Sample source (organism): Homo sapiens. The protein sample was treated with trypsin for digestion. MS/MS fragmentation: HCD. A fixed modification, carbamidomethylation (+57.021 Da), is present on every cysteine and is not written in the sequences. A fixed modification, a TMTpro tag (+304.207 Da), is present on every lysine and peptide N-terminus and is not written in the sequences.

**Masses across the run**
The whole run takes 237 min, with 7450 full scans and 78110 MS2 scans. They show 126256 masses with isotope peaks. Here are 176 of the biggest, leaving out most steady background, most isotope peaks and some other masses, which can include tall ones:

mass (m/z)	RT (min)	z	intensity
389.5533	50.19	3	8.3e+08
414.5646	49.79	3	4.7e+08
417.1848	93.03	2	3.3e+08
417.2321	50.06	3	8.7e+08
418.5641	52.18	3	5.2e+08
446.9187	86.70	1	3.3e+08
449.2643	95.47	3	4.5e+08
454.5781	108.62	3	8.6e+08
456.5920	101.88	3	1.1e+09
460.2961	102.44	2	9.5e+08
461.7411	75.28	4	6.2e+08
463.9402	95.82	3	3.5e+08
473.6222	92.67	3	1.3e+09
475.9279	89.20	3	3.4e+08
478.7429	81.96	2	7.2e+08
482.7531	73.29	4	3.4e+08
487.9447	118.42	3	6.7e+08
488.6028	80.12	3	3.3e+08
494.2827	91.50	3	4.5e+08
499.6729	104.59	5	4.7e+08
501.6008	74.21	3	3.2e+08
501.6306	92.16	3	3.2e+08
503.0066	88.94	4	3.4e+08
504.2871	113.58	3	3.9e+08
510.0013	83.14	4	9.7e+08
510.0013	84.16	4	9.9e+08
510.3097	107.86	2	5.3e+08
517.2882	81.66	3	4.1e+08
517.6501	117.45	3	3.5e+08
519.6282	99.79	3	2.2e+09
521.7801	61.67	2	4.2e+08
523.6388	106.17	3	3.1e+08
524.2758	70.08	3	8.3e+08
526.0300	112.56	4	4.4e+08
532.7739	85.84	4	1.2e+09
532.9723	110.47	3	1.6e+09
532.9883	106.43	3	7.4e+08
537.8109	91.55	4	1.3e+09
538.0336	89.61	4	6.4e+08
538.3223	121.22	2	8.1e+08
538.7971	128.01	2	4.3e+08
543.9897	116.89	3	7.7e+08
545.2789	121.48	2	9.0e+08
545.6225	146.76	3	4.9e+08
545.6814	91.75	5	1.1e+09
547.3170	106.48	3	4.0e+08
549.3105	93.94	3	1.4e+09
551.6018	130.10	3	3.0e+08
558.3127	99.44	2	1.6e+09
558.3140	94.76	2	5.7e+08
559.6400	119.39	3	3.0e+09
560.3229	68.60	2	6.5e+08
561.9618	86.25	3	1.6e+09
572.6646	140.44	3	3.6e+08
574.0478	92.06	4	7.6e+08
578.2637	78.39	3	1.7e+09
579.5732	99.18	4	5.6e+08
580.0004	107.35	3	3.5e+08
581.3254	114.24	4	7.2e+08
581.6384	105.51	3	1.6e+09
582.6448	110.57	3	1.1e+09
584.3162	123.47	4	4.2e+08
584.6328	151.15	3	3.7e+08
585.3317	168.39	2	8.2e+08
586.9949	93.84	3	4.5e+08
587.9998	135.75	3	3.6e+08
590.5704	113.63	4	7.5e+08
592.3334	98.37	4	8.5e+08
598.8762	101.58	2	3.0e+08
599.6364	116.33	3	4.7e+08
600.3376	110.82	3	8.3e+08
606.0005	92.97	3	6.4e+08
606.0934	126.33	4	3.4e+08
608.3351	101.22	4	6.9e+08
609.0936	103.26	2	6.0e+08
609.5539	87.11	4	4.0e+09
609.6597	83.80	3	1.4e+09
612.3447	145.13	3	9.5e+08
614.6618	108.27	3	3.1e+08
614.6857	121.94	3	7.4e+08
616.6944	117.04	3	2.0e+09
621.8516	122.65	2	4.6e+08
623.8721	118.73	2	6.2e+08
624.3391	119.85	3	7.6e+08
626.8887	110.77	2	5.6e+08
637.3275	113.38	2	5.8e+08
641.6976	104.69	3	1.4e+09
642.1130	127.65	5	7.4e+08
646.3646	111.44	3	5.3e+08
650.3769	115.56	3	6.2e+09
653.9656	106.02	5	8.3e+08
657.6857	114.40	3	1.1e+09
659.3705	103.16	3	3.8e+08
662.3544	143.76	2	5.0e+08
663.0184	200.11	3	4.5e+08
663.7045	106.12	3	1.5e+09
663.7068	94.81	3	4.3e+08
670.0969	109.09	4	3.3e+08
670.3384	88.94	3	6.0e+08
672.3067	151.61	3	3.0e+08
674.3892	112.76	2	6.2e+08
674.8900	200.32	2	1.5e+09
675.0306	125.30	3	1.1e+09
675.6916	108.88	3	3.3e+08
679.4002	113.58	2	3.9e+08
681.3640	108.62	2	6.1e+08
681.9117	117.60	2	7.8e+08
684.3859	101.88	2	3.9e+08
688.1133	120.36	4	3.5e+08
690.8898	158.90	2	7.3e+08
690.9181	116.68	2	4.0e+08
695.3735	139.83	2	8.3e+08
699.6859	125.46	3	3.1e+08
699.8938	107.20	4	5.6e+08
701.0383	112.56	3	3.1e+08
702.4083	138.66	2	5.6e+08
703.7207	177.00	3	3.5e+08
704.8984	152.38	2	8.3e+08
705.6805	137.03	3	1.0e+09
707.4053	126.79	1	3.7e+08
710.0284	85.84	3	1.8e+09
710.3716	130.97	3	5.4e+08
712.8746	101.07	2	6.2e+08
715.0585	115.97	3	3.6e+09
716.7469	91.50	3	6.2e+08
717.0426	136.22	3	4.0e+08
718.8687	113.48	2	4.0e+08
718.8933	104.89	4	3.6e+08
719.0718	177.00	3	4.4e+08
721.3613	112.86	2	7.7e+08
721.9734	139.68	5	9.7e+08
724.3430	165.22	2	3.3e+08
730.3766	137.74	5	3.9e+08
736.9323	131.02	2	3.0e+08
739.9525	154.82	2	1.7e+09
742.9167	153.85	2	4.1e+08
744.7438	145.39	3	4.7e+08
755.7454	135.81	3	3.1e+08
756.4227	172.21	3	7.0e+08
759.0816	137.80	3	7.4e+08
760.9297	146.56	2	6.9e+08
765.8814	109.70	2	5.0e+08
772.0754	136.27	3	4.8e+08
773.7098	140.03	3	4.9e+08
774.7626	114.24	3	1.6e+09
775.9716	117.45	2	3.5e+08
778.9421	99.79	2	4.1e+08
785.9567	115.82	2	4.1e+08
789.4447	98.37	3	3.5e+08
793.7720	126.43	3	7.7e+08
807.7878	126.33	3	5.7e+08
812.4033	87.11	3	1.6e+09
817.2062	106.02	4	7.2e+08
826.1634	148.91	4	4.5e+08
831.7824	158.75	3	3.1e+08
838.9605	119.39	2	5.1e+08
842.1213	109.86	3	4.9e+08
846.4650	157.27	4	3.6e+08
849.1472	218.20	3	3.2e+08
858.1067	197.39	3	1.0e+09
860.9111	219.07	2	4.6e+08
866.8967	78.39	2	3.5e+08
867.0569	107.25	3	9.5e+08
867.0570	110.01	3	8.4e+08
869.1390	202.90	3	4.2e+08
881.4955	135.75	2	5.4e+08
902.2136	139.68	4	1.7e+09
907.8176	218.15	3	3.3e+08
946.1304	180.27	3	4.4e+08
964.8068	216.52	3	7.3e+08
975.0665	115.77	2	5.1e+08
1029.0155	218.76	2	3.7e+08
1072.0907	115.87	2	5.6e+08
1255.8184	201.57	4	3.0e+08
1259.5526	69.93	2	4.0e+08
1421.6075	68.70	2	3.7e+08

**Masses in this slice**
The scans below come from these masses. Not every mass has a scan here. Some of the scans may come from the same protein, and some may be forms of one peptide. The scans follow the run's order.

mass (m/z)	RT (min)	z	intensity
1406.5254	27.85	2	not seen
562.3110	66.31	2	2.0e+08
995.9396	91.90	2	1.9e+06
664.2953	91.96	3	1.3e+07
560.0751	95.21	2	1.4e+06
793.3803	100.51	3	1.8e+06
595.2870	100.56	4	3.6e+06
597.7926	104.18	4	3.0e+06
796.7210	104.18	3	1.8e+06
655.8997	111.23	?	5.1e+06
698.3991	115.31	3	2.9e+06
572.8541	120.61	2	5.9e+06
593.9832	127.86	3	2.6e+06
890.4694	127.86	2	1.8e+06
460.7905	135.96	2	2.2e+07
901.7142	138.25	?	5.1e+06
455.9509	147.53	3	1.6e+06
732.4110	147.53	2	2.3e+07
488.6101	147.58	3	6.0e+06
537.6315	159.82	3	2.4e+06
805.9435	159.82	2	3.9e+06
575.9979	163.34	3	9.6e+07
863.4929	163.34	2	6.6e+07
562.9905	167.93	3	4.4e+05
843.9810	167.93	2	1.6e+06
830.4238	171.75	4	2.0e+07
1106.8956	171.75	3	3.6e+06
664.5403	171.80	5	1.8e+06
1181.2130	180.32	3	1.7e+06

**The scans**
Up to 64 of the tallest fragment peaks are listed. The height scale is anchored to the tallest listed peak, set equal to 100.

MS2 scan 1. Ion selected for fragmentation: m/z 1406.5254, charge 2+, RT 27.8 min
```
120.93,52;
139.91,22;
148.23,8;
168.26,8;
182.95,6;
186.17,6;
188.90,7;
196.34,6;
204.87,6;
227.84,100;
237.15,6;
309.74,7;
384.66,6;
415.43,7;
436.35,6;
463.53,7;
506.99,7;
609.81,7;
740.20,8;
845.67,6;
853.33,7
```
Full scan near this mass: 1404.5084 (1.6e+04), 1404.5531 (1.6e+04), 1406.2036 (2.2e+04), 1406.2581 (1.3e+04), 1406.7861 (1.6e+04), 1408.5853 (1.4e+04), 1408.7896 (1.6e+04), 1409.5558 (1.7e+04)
Interpreted peaks: no ion series assigned
Ranked matches: no confident match

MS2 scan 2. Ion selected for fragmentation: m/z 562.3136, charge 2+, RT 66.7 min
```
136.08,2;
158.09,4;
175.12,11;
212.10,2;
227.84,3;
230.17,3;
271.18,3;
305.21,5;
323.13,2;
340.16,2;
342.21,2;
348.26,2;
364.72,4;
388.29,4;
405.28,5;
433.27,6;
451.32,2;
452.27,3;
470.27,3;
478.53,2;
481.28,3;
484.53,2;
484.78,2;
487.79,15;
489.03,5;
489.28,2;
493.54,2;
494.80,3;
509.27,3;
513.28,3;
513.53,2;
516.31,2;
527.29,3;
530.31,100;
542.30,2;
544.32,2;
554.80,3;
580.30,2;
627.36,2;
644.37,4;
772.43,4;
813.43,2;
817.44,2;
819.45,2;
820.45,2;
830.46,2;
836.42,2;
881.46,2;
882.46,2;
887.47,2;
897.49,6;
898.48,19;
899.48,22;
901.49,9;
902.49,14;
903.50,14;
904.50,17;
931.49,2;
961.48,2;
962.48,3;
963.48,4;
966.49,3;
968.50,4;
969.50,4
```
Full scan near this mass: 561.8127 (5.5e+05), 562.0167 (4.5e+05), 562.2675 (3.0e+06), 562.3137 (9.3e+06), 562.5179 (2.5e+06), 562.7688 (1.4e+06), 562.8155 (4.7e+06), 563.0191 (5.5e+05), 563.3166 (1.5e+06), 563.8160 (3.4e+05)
Interpreted peaks: no ion series assigned
Ranked matches: not identified

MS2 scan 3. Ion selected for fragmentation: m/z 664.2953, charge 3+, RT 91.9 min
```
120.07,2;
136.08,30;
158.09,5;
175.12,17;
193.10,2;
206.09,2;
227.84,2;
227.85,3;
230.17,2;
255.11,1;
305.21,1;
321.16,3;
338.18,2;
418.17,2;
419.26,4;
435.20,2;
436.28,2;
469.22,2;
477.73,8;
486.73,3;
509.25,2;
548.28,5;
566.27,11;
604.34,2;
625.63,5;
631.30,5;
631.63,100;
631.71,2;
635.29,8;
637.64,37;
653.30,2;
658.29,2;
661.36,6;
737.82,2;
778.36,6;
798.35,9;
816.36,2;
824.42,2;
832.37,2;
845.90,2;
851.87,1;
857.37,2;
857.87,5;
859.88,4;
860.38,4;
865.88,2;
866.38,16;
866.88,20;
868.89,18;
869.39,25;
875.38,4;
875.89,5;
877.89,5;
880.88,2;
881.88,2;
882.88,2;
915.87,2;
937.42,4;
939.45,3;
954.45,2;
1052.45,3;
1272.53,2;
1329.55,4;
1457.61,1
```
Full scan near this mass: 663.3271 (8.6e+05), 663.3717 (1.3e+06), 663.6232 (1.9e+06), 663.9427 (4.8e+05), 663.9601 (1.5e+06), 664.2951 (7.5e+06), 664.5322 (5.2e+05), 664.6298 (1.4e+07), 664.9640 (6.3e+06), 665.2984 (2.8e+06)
Interpreted peaks:
y(1) +R	175.12
y(2) +Y	338.18
y(4) +GN	509.25
y(5) +G	566.27
b(1) +N	419.26
b(3) +QG	604.34
b(4) +G	661.36
b(5) +Y	824.42
b(6) +D	939.45
b(7)++ +R	548.28
y(1)-NH3	158.09
y(2)-NH3	321.16
y(3)-NH3	435.20
y(6)-H3PO4	635.29
y(7)-H3PO4	798.35
y(8)-H3PO4	954.45
y(8)-H3PO4++	477.73
y(13)-H3PO4++	737.82
b(12)-H3PO4++	778.36
p-H3PO4+++	631.63
p-H2O+++	658.29
Imm-Y	136.08
intact tag	305.21
Ranked matches: {"NQGGYDRYS[+79.9663]GGNYR": "99%"}
From: RNA-binding protein 3 (RBM3, P98179)

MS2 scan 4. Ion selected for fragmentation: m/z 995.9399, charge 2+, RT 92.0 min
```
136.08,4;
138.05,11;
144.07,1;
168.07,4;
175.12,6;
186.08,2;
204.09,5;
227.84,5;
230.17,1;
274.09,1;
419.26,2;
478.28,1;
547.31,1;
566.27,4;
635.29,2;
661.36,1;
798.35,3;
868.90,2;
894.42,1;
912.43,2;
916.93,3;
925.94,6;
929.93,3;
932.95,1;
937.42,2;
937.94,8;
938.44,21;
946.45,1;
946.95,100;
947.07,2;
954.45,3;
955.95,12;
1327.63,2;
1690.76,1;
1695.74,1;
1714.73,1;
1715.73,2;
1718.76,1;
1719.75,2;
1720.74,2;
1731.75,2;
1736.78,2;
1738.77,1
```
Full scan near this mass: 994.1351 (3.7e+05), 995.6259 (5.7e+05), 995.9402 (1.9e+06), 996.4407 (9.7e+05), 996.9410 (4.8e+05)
Same neutral mass as scan 3, at another charge and at about the same time. Shared peaks include scan 3's b(1), b(4), y(1) and y(5).
Interpreted peaks:
y(1) +R	175.12
y(5)	566.27
b(1) +N	419.26
b(2) +Q	547.31
b(4) +GG	661.36
y(6)-H3PO4	635.29
y(7)-H3PO4	798.35
y(8)-H3PO4	954.45
b(9)-H3PO4	1327.63
p-H3PO4++	946.95
Imm-Y	136.08
Ranked matches: {"NQGGYDRYS[+79.9663]GGNYR": "99%"}
From: RNA-binding protein 3 (RBM3, P98179)

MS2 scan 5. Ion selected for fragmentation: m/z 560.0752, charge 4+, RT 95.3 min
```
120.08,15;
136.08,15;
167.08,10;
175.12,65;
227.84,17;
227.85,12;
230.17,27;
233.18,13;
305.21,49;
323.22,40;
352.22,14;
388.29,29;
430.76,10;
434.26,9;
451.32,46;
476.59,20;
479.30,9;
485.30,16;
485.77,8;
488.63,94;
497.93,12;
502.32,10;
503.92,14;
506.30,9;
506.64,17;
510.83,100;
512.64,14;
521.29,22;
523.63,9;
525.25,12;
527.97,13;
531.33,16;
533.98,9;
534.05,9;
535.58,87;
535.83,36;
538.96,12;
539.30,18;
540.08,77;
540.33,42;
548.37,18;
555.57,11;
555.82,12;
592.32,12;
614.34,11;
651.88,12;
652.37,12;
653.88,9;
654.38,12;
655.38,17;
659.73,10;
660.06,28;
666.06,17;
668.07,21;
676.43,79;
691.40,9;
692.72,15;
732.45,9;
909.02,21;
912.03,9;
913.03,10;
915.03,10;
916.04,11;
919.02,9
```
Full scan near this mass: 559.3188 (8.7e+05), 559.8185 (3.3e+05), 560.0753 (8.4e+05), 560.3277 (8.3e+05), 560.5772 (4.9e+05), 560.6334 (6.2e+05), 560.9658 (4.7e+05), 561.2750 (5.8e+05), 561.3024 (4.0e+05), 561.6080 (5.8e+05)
Interpreted peaks: no ion series assigned
Ranked matches: unknown

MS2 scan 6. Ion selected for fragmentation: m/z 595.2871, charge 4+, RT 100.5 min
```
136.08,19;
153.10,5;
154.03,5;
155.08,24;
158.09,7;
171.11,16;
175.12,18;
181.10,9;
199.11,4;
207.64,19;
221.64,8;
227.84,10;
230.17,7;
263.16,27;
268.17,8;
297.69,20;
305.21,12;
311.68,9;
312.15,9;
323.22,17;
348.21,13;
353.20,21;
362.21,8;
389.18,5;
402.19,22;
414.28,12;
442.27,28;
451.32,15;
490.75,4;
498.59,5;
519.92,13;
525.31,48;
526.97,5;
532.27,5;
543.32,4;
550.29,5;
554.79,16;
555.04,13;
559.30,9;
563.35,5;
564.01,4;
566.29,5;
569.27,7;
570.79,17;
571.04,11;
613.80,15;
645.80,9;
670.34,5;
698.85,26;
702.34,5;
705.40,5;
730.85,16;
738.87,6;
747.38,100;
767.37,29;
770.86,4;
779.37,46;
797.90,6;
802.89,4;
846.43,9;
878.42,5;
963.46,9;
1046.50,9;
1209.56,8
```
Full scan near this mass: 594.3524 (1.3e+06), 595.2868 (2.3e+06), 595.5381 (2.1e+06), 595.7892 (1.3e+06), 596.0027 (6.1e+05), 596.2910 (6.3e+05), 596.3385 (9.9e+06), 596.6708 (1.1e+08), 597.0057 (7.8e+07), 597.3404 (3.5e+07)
Interpreted peaks:
y(1) +R	175.12
y(5)	569.27
y(7) +PT	767.37
y(9)++ +GR	490.75
y(11)++ +YM[+15.9949]	645.80
y(12)++ +I	702.34
y(13)++ +G	730.85
y(14)++ +P	779.37
y(14)+++	519.92
y(16)++ +PT	878.42
b(1) +H	442.27
b(1)++	221.64
b(2)++ +T[+79.9663]	312.15
y(1)-NH3	158.09
y(9)-NH3	963.46
y(11)-CH4SO++	613.80
y(12)-CH4SO++	670.34
y(13)-CH4SO++	698.85
y(14)-CH4SO++	747.38
y(14)-NH3++	770.86
y(16)-CH4SO++	846.43
b(2)-H3PO4	525.31
b(2)-H3PO4++	263.16
b(3)-H3PO4++	311.68
b(4)-H3PO4++	362.21
b(4)-H2O++	402.19
a(1)	414.28
p-H3PO4++++	570.79
int. PG	155.08
int. GI	171.11
int. PT-H2O	181.10
int. PT	199.11
int. PGI	268.17
Imm-Y	136.08
intact tag	305.21
p-H3PO4++++ isotope	571.04
Ranked matches: {"HT[+79.9663]PTPGIYM[+15.9949]GRPTYGSSR": "95%"}
From: Transformer-2 protein homolog beta (TRA2B, P62995)

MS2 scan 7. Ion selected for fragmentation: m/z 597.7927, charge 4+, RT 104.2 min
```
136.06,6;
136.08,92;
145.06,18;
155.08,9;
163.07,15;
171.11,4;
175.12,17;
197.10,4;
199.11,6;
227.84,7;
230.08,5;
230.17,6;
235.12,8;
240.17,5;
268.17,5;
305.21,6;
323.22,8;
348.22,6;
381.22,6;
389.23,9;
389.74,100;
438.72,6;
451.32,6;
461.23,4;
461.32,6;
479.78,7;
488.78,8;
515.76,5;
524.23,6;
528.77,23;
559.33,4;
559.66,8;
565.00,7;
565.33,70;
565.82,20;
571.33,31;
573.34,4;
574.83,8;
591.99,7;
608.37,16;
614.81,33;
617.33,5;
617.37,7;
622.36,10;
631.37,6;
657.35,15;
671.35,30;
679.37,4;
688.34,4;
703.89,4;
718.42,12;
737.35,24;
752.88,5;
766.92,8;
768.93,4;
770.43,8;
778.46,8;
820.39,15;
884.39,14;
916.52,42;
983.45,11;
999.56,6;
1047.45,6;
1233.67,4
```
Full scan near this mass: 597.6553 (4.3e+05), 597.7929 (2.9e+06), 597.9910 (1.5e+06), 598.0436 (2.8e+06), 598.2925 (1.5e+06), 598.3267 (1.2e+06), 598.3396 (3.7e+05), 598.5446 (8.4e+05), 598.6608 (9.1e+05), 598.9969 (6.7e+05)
Interpreted peaks:
y(2) +GS	163.07
y(5) +PTY	524.23
y(7) +GR	737.35
y(8) +M[+15.9949]	884.39
y(9) +Y	1047.45
b(1) +R	461.32
b(3)++ +PH	348.22
b(4)++ +T[+79.9663]	438.72
b(8)++	614.81
b(9)++ +I	671.35
b(10)++ +Y	752.88
b(15)+++	688.34
y(2)-H2O	145.06
y(8)-CH4SO	820.39
y(9)-CH4SO	983.45
b(4)-H3PO4	778.46
b(4)-H3PO4++	389.74
b(6)-H3PO4++	488.78
b(6)-H2O++	528.77
b(8)-H3PO4++	565.82
b(9)-H3PO4++	622.36
b(10)-H3PO4++	703.89
int. PG	155.08
int. GI	171.11
int. PT	199.11
int. PH	235.12
int. PGI	268.17
Imm-Y	136.08
intact tag	305.21
Ranked matches: {"RPHT[+79.9663]PTPGIYM[+15.9949]GRPTYGS": "99%"}
From: Transformer-2 protein homolog beta (TRA2B, P62995)

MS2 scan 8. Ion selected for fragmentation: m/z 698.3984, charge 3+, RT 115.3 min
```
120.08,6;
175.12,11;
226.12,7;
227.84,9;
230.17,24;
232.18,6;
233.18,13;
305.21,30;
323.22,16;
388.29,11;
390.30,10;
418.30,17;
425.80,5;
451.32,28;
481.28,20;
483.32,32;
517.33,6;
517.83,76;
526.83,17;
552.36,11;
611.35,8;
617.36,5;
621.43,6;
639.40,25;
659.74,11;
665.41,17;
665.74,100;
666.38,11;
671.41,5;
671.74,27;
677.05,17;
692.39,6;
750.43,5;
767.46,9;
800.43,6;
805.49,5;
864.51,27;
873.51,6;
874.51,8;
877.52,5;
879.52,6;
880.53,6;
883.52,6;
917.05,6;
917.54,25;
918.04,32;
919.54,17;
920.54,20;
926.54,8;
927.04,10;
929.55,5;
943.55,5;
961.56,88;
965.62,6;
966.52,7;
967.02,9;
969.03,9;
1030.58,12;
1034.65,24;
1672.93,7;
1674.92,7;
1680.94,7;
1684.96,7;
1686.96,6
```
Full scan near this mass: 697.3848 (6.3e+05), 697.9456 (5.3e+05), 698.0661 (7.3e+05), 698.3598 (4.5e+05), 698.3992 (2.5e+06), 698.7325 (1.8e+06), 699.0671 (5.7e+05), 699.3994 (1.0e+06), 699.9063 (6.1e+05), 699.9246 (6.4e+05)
Interpreted peaks:
y(1) +K	451.32
y(2) +T	552.36
y(3) +S	639.40
y(4) +Q	767.46
y(5) +P	864.51
y(6) +P	961.56
y(6)++	481.28
b(1) +I	418.30
b(2)++ +K	425.80
b(3) +D	965.62
b(3)++	483.32
y(4)-NH3	750.43
y(6)-H2O	943.55
y(7)-H3PO4	1030.58
b(4)-H3PO4	1034.65
b(4)-H3PO4++	517.83
a(1)	390.30
p-H3PO4+++	665.74
p-H2O+++	692.39
int. PQ	226.12
intact tag	305.21
Ranked matches: {"IKDS[+79.9663]PPQSTK": "99%"}
From: EH domain-binding protein 1 (EHBP1, Q8NDI1)

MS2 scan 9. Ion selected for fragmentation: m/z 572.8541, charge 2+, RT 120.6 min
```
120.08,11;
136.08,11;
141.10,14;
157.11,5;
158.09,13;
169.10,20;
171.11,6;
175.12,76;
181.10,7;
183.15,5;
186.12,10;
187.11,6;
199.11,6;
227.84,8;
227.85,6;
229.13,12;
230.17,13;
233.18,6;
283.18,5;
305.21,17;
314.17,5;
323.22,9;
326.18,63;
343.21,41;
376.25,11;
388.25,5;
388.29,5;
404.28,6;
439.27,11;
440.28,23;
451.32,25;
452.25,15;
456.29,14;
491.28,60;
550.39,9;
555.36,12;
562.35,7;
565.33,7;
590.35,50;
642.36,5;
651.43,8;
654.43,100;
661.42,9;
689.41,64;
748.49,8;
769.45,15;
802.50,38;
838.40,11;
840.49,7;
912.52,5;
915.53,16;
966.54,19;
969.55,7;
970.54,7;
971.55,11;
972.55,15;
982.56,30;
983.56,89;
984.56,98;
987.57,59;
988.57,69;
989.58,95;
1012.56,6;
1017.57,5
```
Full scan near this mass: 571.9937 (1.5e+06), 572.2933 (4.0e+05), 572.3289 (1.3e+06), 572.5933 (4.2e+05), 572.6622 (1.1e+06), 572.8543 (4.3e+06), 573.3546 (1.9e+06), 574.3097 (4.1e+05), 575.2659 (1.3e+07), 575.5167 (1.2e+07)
Interpreted peaks:
y(1) +R	175.12
y(3) +PA	343.21
y(4) +L	456.29
y(5) +V	555.36
y(6) +V	654.43
y(7) +D	769.45
b(1) +A	376.25
b(2) +D	491.28
b(3) +V	590.35
b(4) +V	689.41
b(5) +L	802.50
y(1)-H2O	157.11
y(1)-NH3	158.09
y(2)-NH3	229.13
y(3)-NH3	326.18
y(4)-NH3	439.27
a(3)	562.35
a(4)	661.42
int. PA-CO	141.10
int. PA	169.10
int. DVV	314.17
intact tag	305.21
Ranked matches: {"ADVVLPAR": "99%"}
From: Protein O-glucosyltransferase 2 (POGLUT2, Q6UW63)

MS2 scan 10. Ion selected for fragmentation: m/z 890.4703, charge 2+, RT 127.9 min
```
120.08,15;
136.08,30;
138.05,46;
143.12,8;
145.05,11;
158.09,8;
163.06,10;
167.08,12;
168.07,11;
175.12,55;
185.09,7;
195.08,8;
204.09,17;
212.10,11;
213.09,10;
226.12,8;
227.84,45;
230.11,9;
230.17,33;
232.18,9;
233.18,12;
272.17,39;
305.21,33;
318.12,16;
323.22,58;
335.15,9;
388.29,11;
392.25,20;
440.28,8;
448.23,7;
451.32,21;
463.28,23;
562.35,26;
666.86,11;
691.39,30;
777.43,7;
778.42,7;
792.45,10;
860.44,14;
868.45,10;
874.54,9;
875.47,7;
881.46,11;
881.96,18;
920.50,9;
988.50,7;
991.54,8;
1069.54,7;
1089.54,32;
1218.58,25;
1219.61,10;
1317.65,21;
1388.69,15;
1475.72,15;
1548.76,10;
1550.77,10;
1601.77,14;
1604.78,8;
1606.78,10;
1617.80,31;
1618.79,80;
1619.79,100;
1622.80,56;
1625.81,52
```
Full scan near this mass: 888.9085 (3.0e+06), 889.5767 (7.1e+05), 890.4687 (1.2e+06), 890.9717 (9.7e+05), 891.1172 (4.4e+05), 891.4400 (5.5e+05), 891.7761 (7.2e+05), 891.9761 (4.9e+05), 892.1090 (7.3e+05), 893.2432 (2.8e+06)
Interpreted peaks:
y(1) +R	175.12
y(2) +C	335.15
y(3) +I	448.23
y(7)	860.44
y(8) +Q	988.50
y(9) +T	1089.54
y(10) +E	1218.58
y(11) +V	1317.65
y(12) +A	1388.69
b(1) +S	392.25
b(2) +A	463.28
b(3) +V	562.35
b(4) +E	691.39
b(6) +TQ	920.50
b(7) +A	991.54
b(9) +NN	1219.61
y(1)-NH3	158.09
y(2)-NH3	318.12
p-H2O++	881.46
p-NH3++	881.96
intact tag	305.21
Ranked matches: {"SAVETQANNLICR": "99%"}
From: Zinc finger protein 217 (ZNF217, O75362)

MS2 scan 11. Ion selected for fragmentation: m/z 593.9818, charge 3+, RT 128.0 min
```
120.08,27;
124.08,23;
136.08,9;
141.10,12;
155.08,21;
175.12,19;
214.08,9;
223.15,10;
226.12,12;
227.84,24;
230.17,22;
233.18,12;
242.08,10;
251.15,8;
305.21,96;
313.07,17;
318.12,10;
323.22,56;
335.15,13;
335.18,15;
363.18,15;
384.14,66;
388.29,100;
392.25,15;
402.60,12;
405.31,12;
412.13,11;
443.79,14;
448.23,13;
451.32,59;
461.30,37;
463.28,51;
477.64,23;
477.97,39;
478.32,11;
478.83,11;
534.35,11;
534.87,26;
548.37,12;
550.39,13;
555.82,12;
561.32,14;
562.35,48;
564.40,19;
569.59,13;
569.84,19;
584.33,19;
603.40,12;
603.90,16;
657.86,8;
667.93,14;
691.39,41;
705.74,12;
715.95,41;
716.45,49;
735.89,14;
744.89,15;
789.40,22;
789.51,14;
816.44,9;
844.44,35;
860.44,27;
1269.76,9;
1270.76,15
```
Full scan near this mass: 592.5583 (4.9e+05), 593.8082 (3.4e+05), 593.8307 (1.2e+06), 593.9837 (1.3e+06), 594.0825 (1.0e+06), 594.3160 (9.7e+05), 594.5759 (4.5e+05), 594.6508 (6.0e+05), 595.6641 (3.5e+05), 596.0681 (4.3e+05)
Same neutral mass as scan 10, in a different charge state and at about the same time. Recurring here: that scan's b(1), b(2), b(3), b(4), y(1), y(2), y(3) and y(7).
Interpreted peaks:
y(1) +R	175.12
y(2) +C	335.15
y(3) +I	448.23
y(4) +L	561.32
y(6) +NN	789.40
y(7) +A	860.44
b(1) +S	392.25
b(2) +A	463.28
b(3) +V	562.35
b(4) +E	691.39
y(2)-NH3	318.12
a(3)	534.35
intact tag	305.21
Ranked matches: {"SAVETQANNLICR": "99%"}
From: Zinc finger protein 217 (ZNF217, O75362)

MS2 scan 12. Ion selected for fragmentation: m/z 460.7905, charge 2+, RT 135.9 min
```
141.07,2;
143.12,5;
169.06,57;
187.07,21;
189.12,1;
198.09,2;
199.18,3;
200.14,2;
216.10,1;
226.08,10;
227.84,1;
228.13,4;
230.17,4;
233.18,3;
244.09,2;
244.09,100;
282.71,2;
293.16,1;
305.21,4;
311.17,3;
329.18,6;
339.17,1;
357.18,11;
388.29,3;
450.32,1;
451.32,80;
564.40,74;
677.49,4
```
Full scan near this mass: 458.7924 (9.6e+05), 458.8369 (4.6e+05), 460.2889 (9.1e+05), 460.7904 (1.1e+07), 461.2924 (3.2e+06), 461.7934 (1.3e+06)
Interpreted peaks:
y(2) +AV	189.12
y(3)-H2O	228.13
y(4)-H2O	329.18
intact tag	305.21
Ranked matches: {"GVLTGAV": "35%"}
From: Homeobox protein DBX2 (DBX2, Q6ZNG2), if the peptide is right

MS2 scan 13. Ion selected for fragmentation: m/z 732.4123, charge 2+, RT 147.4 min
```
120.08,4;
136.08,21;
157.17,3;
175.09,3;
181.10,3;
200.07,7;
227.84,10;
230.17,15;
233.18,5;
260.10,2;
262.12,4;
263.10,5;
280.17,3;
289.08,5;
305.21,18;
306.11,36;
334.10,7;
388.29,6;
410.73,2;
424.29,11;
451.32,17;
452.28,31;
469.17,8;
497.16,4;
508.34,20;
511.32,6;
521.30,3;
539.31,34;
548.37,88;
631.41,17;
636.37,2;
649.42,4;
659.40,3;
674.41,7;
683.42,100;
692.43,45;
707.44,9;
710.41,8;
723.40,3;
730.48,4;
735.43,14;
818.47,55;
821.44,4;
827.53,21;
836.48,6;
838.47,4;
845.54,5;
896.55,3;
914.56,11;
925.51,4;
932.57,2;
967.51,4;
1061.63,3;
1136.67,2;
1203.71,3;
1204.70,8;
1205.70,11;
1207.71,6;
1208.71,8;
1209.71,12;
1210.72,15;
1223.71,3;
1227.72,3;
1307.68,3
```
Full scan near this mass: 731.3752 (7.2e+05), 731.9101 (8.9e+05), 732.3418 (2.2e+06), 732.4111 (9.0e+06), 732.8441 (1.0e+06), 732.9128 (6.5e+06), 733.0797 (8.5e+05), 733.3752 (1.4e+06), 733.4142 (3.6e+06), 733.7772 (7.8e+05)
Interpreted peaks:
y(1) +K	451.32
y(2) +P	548.37
y(5) +PVT[+79.9663]	925.51
b(1) +F	452.28
b(2) +S	539.31
b(3) +P	636.37
b(4) +V	735.43
y(3)-H3PO4	631.41
y(4)-H3PO4	730.48
y(5)-H3PO4	827.53
y(6)-H3PO4	914.56
b(2)-H2O	521.30
b(5)-H3PO4	818.47
a(1)	424.29
a(2)	511.32
a(4)	707.44
p-H3PO4++	683.42
p-H2O++	723.40
Imm-F	120.08
intact tag	305.21
Ranked matches: {"FSPVT[+79.9663]PK": "99%"}
From: Zyxin (ZYX, Q15942)

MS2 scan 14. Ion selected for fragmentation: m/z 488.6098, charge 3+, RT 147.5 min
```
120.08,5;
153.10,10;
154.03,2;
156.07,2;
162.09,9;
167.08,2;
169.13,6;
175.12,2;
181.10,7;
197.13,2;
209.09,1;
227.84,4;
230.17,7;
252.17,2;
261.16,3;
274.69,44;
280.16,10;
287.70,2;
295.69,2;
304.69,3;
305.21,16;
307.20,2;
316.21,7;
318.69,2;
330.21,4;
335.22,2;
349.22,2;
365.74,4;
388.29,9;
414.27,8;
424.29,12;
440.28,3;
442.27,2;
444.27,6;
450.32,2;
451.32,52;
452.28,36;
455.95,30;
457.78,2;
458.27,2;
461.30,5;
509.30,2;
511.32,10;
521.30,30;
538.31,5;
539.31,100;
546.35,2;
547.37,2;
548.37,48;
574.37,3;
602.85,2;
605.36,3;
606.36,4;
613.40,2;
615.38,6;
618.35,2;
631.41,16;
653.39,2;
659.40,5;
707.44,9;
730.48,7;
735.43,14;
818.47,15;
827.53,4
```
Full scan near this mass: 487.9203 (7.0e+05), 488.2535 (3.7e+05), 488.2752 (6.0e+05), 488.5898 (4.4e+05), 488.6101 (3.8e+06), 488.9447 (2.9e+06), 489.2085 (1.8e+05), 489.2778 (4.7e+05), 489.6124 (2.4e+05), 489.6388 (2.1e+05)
Same neutral mass as scan 13, at another charge and at about the same time. The peaks in common include scan 13's b(1), b(2), b(4), y(1) and y(2).
Interpreted peaks:
y(1) +K	451.32
y(2) +P	548.37
y(2)++	274.69
b(1) +F	452.28
b(2) +S	539.31
b(4) +PV	735.43
y(3)-H3PO4	631.41
y(3)-H3PO4++	316.21
y(4)-H3PO4	730.48
y(4)-H3PO4++	365.74
y(5)-H3PO4	827.53
y(5)-H3PO4++	414.27
y(6)-H3PO4++	457.78
b(2)-H2O	521.30
b(3)-H2O	618.35
b(5)-H3PO4	818.47
a(1)	424.29
a(2)	511.32
a(4)	707.44
p-H3PO4+++	455.95
int. PV-CO	169.13
int. PV	197.13
Imm-F	120.08
intact tag	305.21
Ranked matches: {"FSPVT[+79.9663]PK": "99%"}
From: Zyxin (ZYX, Q15942)

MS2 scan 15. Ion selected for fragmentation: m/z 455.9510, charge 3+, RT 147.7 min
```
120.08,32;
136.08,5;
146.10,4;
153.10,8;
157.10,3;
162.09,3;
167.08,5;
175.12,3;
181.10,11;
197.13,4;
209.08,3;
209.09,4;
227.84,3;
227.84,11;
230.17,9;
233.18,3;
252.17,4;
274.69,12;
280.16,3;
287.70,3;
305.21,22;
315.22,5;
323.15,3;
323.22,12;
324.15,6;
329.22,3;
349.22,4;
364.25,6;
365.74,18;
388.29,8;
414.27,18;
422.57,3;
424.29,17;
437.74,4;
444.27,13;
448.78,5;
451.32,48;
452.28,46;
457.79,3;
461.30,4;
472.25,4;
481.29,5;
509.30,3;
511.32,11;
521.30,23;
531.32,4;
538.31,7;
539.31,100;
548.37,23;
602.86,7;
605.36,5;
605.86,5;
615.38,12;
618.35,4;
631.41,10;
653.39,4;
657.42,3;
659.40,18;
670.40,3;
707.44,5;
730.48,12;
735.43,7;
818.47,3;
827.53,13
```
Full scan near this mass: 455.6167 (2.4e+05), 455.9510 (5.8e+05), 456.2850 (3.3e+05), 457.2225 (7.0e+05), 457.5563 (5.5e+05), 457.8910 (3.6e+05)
Against scan 14, the neutral mass is about 97.98 Da lighter. Recurring here: scan 14's b(1), b(2), b(4), y(1), y(2) and y(2)++.
Interpreted peaks:
y(1) +K	451.32
y(2) +P	548.37
y(2)++	274.69
y(3) +T[-18.0106]	631.41
y(4) +V	730.48
y(4)++	365.74
y(5) +P	827.53
y(5)++	414.27
y(6)++ +S	457.79
b(1) +F	452.28
b(2) +S	539.31
b(4) +PV	735.43
b(5) +T[-18.0106]	818.47
y(6)-H2O++	448.78
b(2)-H2O	521.30
b(3)-H2O	618.35
a(1)	424.29
a(2)	511.32
a(4)	707.44
int. T[-18.0106]P-CO	153.10
int. T[-18.0106]P	181.10
int. PV	197.13
int. PVT[-18.0106]	280.16
Imm-F	120.08
intact tag	305.21
Ranked matches: {"FSPVT[-18.0106]PK": "90%"}
From: Zyxin (ZYX, Q15942)

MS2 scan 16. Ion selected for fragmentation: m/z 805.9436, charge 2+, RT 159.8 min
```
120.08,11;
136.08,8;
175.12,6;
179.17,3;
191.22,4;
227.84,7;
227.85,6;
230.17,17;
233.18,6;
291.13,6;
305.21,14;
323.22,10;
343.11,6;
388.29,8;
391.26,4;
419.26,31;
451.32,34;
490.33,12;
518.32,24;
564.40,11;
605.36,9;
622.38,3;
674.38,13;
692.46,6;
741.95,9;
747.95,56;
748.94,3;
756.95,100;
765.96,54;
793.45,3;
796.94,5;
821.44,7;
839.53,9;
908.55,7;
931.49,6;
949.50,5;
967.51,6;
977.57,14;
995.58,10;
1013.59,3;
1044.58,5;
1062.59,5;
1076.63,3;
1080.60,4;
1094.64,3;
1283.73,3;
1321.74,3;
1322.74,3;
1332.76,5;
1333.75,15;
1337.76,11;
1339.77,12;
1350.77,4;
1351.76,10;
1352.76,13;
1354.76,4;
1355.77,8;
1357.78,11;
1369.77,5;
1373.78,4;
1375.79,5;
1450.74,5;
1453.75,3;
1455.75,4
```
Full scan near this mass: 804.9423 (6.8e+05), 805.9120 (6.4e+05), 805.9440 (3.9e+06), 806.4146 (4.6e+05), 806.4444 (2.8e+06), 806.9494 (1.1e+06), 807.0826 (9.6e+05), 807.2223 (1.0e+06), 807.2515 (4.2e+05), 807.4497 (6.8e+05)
Interpreted peaks:
y(1) +K	451.32
y(2) +L	564.40
y(3) +Q	692.46
y(4) +F	839.53
b(1) +N	419.26
b(2) +V	518.32
b(3) +S	605.36
y(5)-H3PO4	908.55
y(6)-H3PO4	995.58
y(7)-H3PO4	1094.64
b(4)-H3PO4	674.38
b(5)-H3PO4	821.44
b(6)-H3PO4	949.50
b(7)-H3PO4	1062.59
a(1)	391.26
a(2)	490.33
p-H3PO4++	756.95
p-H2O++	796.94
Imm-F	120.08
intact tag	305.21
Ranked matches: {"NVSS[+79.9663]FQLK": "99%"}
From: SWI/SNF-related matrix-associated actin-dependent regulator of chromatin subfamily A member 1 (SMARCA1, P28370)

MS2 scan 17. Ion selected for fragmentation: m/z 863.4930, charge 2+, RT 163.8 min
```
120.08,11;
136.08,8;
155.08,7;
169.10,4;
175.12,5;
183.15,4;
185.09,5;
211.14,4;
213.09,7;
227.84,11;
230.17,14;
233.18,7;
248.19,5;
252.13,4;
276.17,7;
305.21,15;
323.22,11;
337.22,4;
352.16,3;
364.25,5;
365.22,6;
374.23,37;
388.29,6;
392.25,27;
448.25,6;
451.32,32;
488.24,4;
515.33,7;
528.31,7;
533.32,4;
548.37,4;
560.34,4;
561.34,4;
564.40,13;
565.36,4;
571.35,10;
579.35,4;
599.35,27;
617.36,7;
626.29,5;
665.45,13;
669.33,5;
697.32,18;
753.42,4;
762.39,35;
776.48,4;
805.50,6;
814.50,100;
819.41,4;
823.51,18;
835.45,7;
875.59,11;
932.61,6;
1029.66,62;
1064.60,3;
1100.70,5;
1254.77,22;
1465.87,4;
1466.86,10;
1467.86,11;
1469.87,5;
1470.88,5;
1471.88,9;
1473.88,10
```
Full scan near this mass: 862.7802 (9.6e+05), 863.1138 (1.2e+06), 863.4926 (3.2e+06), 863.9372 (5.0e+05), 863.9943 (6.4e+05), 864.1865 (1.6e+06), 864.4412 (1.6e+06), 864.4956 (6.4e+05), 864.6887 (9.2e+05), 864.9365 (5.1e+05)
Interpreted peaks:
y(1) +K	451.32
y(2) +L	564.40
y(3) +T	665.45
y(5) +PL	875.59
y(6) +G	932.61
y(7) +P	1029.66
y(7)++	515.33
y(8) +A	1100.70
y(10) +PG	1254.77
b(3) +S[+79.9663]PG	626.29
b(4) +A	697.32
b(3)-H3PO4	528.31
b(4)-H3PO4	599.35
b(6)-H3PO4	753.42
b(9)-H3PO4	1064.60
a(4)	669.33
p-H3PO4++	814.50
int. PG	155.08
int. AP	169.10
int. PL-CO	183.15
int. PL	211.14
int. PGP	252.13
int. PGPL	365.22
int. PGPLTL	579.35
intact tag	305.21
Ranked matches: {"S[+79.9663]PGAPGPLTLK": "99%"}
From: Zyxin (ZYX, Q15942)

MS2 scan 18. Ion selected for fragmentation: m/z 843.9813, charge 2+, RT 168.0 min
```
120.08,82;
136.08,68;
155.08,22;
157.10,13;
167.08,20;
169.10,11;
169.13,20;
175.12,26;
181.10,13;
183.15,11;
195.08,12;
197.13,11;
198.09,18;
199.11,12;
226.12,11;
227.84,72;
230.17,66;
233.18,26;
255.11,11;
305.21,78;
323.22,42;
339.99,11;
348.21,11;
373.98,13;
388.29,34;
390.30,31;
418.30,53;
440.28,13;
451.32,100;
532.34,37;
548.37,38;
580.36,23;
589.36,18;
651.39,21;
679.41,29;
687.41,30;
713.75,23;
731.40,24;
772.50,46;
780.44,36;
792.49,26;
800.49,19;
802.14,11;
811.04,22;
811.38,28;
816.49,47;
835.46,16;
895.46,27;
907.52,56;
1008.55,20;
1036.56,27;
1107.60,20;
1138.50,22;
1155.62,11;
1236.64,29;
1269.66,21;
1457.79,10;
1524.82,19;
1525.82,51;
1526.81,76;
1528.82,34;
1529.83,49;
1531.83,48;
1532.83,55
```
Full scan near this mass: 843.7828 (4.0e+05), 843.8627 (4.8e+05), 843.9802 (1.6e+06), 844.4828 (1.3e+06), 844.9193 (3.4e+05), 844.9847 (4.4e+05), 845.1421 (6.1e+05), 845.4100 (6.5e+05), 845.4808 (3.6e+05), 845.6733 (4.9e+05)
Interpreted peaks:
y(1) +K	451.32
y(2) +E	580.36
y(3) +A	651.39
y(4) +E	780.44
y(5) +D	895.46
y(6) +L	1008.55
y(7) +F	1155.62
y(8) +N	1269.66
b(1) +L	418.30
b(2) +N	532.34
b(3) +F	679.41
b(4) +L	792.49
b(5) +D	907.52
b(6) +E	1036.56
b(7) +A	1107.60
b(8) +E	1236.64
a(1)	390.30
p-NH3++	835.46
Imm-F	120.08
intact tag	305.21
Ranked matches: {"LNFLDEAEK": "99%"}
From: EH domain-binding protein 1 (EHBP1, Q8NDI1)

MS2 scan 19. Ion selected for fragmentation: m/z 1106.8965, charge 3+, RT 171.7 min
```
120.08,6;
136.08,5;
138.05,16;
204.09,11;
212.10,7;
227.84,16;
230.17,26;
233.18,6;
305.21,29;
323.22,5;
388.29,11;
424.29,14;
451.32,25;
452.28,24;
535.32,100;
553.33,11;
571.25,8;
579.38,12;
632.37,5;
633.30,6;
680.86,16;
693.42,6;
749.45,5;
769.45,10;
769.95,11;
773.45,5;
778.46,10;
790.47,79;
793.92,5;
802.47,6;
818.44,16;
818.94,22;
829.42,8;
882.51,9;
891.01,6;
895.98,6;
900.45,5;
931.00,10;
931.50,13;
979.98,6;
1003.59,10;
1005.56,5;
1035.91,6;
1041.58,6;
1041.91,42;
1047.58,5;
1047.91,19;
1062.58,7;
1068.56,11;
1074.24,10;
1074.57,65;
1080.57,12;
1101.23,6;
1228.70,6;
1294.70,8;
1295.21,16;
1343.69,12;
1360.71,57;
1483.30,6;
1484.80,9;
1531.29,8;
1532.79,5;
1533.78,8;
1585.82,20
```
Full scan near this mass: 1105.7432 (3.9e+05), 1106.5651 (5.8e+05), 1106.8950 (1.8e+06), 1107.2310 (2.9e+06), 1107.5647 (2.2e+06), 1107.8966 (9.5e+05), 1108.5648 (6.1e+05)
Interpreted peaks:
y(1) +K	451.32
y(2) +Q	579.38
y(3) +N	693.42
y(4) +P	790.47
y(6) +SQ	1005.56
y(7) +G	1062.58
y(11)	1360.71
y(11)++	680.86
y(14) +PGA	1585.82
y(21)++	1343.69
b(1) +F	452.28
b(2) +T[+79.9663]	633.30
b(4) +PV	829.42
b(5) +A	900.45
b(12)++	979.98
y(4)-NH3	773.45
y(21)-H3PO4++	1294.70
b(2)-H3PO4	535.32
b(3)-H3PO4	632.37
b(5)-H3PO4	802.47
b(9)-H3PO4++	818.44
b(12)-H3PO4++	931.00
a(1)	424.29
p-H3PO4+++	1074.24
p-NH3+++	1101.23
int. PN	212.10
Imm-F	120.08
intact tag	305.21
b(9)-H3PO4++ isotope	818.94
b(12)-H3PO4++ isotope	931.50
y(21)-H3PO4++ isotope	1295.21
Ranked matches: {"FT[+79.9663]PVASKFS[+79.9663]PGAPGGSGSQPNQK": "80%", "FT[+79.9663]PVAS[+79.9663]KFSPGAPGGSGSQPNQK": "15%"}
From: Zyxin (ZYX, Q15942)

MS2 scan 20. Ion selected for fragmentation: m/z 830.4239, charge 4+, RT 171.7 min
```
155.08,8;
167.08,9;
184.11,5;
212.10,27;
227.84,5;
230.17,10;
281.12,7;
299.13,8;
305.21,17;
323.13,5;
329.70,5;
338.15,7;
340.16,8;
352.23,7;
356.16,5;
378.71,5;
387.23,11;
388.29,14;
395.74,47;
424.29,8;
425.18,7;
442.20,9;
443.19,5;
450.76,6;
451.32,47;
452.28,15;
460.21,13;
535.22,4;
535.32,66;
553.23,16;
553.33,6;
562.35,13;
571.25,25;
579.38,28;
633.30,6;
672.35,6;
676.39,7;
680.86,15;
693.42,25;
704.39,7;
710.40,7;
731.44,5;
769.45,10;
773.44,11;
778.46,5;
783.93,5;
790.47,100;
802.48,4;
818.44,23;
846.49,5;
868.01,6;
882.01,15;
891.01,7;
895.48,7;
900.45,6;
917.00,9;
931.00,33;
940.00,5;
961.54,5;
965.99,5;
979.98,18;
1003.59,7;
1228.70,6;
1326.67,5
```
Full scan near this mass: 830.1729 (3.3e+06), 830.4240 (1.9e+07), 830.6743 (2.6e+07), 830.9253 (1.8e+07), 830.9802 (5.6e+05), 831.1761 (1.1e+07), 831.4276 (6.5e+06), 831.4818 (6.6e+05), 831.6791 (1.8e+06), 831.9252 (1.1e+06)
Interpreted peaks:
y(1) +K	451.32
y(2) +Q	579.38
y(3) +N	693.42
y(4) +P	790.47
y(4)++	395.74
y(11)++	680.86
b(1) +F	452.28
b(2) +T[+79.9663]	633.30
b(5) +PVA	900.45
b(7)++ +SK	710.40
b(8)++ +F	783.93
b(12)++	979.98
y(2)-NH3	562.35
y(3)-NH3	676.39
y(4)-NH3	773.44
y(4)-NH3++	387.23
y(11)-NH3++	672.35
b(2)-H3PO4	535.32
b(4)-H3PO4	731.44
b(5)-H3PO4	802.48
b(9)-H3PO4++	818.44
b(11)-H3PO4++	895.48
b(12)-H3PO4++	931.00
a(1)	424.29
int. PG	155.08
int. PN-CO	184.11
int. PN	212.10
int. PGGS	299.13
int. QPN	340.16
int. PGGSG	356.16
int. PGGSGS	443.19
intact tag	305.21
Ranked matches: {"FT[+79.9663]PVASKFS[+79.9663]PGAPGGSGSQPNQK": "98%"}
From: Zyxin (ZYX, Q15942)

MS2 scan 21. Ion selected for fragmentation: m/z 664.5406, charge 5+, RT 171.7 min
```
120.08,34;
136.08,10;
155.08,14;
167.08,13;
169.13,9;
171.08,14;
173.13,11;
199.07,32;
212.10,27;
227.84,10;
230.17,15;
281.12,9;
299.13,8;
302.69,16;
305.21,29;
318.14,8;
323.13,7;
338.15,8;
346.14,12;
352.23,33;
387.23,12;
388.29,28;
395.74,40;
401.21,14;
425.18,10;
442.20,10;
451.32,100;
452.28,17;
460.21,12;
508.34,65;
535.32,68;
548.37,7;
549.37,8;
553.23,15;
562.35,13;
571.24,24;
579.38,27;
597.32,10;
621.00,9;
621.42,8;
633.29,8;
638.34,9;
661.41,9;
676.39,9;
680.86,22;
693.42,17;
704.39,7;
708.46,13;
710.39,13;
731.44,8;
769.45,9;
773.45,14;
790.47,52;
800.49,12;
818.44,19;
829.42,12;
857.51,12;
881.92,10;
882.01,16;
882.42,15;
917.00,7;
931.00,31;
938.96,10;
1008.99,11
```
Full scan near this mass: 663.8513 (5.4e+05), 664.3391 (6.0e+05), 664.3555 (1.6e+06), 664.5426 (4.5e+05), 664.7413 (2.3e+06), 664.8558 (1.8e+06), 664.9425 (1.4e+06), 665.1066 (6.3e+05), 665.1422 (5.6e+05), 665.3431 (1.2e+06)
The same neutral mass as scan 20, in a different charge state and at about the same time. The peaks in common include that scan's b(2), b(7)++, y(1), y(2), y(3), y(4), y(4)++ and y(11)++.
Interpreted peaks:
y(1) +K	451.32
y(2) +Q	579.38
y(3) +N	693.42
y(4) +P	790.47
y(4)++	395.74
y(11)++	680.86
b(1) +F	452.28
b(2) +T[+79.9663]	633.29
b(4) +PV	829.42
b(7)++ +ASK	710.39
y(2)-NH3	562.35
y(3)-NH3	676.39
y(4)-NH3	773.45
y(4)-NH3++	387.23
b(2)-H3PO4	535.32
b(4)-H3PO4	731.44
b(7)-H3PO4++	661.41
b(9)-H3PO4++	818.44
b(12)-H3PO4++	931.00
int. PG	155.08
int. PN	212.10
int. PGGS	299.13
Imm-F	120.08
intact tag	305.21
Ranked matches: {"FT[+79.9663]PVASKFS[+79.9663]PGAPGGSGSQPNQK": "90%"}
From: Zyxin (ZYX, Q15942)

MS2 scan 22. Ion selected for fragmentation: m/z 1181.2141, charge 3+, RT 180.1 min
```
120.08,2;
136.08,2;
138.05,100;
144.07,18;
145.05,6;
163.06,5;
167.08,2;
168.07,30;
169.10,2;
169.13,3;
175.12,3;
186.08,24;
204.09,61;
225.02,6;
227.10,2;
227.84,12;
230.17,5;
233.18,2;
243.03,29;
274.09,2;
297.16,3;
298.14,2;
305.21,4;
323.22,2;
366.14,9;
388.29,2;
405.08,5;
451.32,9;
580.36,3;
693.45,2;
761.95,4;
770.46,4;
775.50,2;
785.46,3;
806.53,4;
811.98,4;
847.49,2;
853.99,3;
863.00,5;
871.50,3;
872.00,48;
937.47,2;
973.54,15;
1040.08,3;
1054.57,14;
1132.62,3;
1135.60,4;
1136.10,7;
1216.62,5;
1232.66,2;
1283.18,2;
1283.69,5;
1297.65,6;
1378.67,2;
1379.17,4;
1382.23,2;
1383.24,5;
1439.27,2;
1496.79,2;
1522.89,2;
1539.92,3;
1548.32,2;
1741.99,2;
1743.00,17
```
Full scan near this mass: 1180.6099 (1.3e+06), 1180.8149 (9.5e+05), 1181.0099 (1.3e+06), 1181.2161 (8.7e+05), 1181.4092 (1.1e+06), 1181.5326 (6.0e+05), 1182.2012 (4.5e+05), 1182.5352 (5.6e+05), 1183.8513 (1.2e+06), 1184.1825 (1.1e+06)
Interpreted peaks:
y(1) +K	451.32
y(2) +E	580.36
y(3) +L	693.45
y(4) +L	806.53
b(5)	847.49
HexNAc fragment	138.05
HexNAc fragment	144.07
HexNAc-2H2O	168.07
HexNAc-H2O	186.08
HexNAc	204.09
NeuAc-H2O	274.09
HexHexNAc	366.14
Y0++	770.46
Y1++	872.00
Y2++	973.54
Y3++	1054.57
Y4++	1135.60
Y5++	1216.62
Y0	1539.92
Y1	1743.00
intact tag	305.21
Y4++ isotope	1136.10
Ranked matches: {"NLSDLLEK with an N-glycan of about 2002 Da, composition not settled": "90%"}
From: Protein O-glucosyltransferase 2 (POGLUT2, Q6UW63) (or a close relative)

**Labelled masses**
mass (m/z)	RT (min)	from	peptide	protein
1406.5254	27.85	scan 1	unassigned	-
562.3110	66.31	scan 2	unassigned	-
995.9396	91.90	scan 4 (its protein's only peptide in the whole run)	NQGGYDRYS[+79.9663]GGNYR	RBM3 (rests on one peptide)
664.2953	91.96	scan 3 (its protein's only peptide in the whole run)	NQGGYDRYS[+79.9663]GGNYR	RBM3 (rests on one peptide)
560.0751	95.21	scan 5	unassigned	-
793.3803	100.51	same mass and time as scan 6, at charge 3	HT[+79.9663]PTPGIYM[+15.9949]GRPTYGSSR	TRA2B
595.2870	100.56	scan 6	HT[+79.9663]PTPGIYM[+15.9949]GRPTYGSSR	TRA2B
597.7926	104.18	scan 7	RPHT[+79.9663]PTPGIYM[+15.9949]GRPTYGS	TRA2B
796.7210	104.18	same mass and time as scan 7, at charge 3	RPHT[+79.9663]PTPGIYM[+15.9949]GRPTYGS	TRA2B
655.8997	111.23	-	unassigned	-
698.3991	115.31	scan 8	IKDS[+79.9663]PPQSTK	EHBP1
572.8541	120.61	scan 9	ADVVLPAR	POGLUT2
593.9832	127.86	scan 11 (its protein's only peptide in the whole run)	SAVETQANNLICR	ZNF217 (rests on one peptide)
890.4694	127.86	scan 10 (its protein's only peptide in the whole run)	SAVETQANNLICR	ZNF217 (rests on one peptide)
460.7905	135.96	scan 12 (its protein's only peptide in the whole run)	GVLTGAV (only a guess)	DBX2, if the peptide is right (rests on one peptide)
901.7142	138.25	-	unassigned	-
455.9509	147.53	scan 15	FSPVT[-18.0106]PK	ZYX
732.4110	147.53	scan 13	FSPVT[+79.9663]PK	ZYX
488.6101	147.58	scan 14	FSPVT[+79.9663]PK	ZYX
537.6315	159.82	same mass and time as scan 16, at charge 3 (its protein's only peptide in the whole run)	NVSS[+79.9663]FQLK	SMARCA1 (rests on one peptide)
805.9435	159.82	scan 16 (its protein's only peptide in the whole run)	NVSS[+79.9663]FQLK	SMARCA1 (rests on one peptide)
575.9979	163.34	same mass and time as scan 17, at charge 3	S[+79.9663]PGAPGPLTLK	ZYX
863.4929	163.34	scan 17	S[+79.9663]PGAPGPLTLK	ZYX
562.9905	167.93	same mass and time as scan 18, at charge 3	LNFLDEAEK	EHBP1
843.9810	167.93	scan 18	LNFLDEAEK	EHBP1
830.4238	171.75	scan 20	FT[+79.9663]PVASKFS[+79.9663]PGAPGGSGSQPNQK	ZYX
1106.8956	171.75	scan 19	FT[+79.9663]PVASKFS[+79.9663]PGAPGGSGSQPNQK (site uncertain)	ZYX
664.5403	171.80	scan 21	FT[+79.9663]PVASKFS[+79.9663]PGAPGGSGSQPNQK	ZYX
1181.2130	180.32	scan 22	NLSDLLEK with an N-glycan of about 2002 Da, composition not settled	POGLUT2 (or a close relative)

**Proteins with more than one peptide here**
- Scans 6 and 7: 2 peptides of Transformer-2 protein homolog beta (TRA2B, P62995). These scans cover residues 198-217 of its 288 residues.
- Scans 8 and 18: 2 peptides of EH domain-binding protein 1 (EHBP1, Q8NDI1). These scans cover residues 252-260 and 332-341 of its 1231 residues.
- Scans 9 and 22: 2 peptides of Protein O-glucosyltransferase 2 (POGLUT2, Q6UW63). These scans cover residues 41-48 and 414-421 of its 502 residues. 1 of the peptides could also come from a close relative.
- Scans 13, 14, 15, 17, 19, 20 and 21: 3 peptides of Zyxin (ZYX, Q15942). These scans cover residues 266-295 and 344-354 of its 572 residues.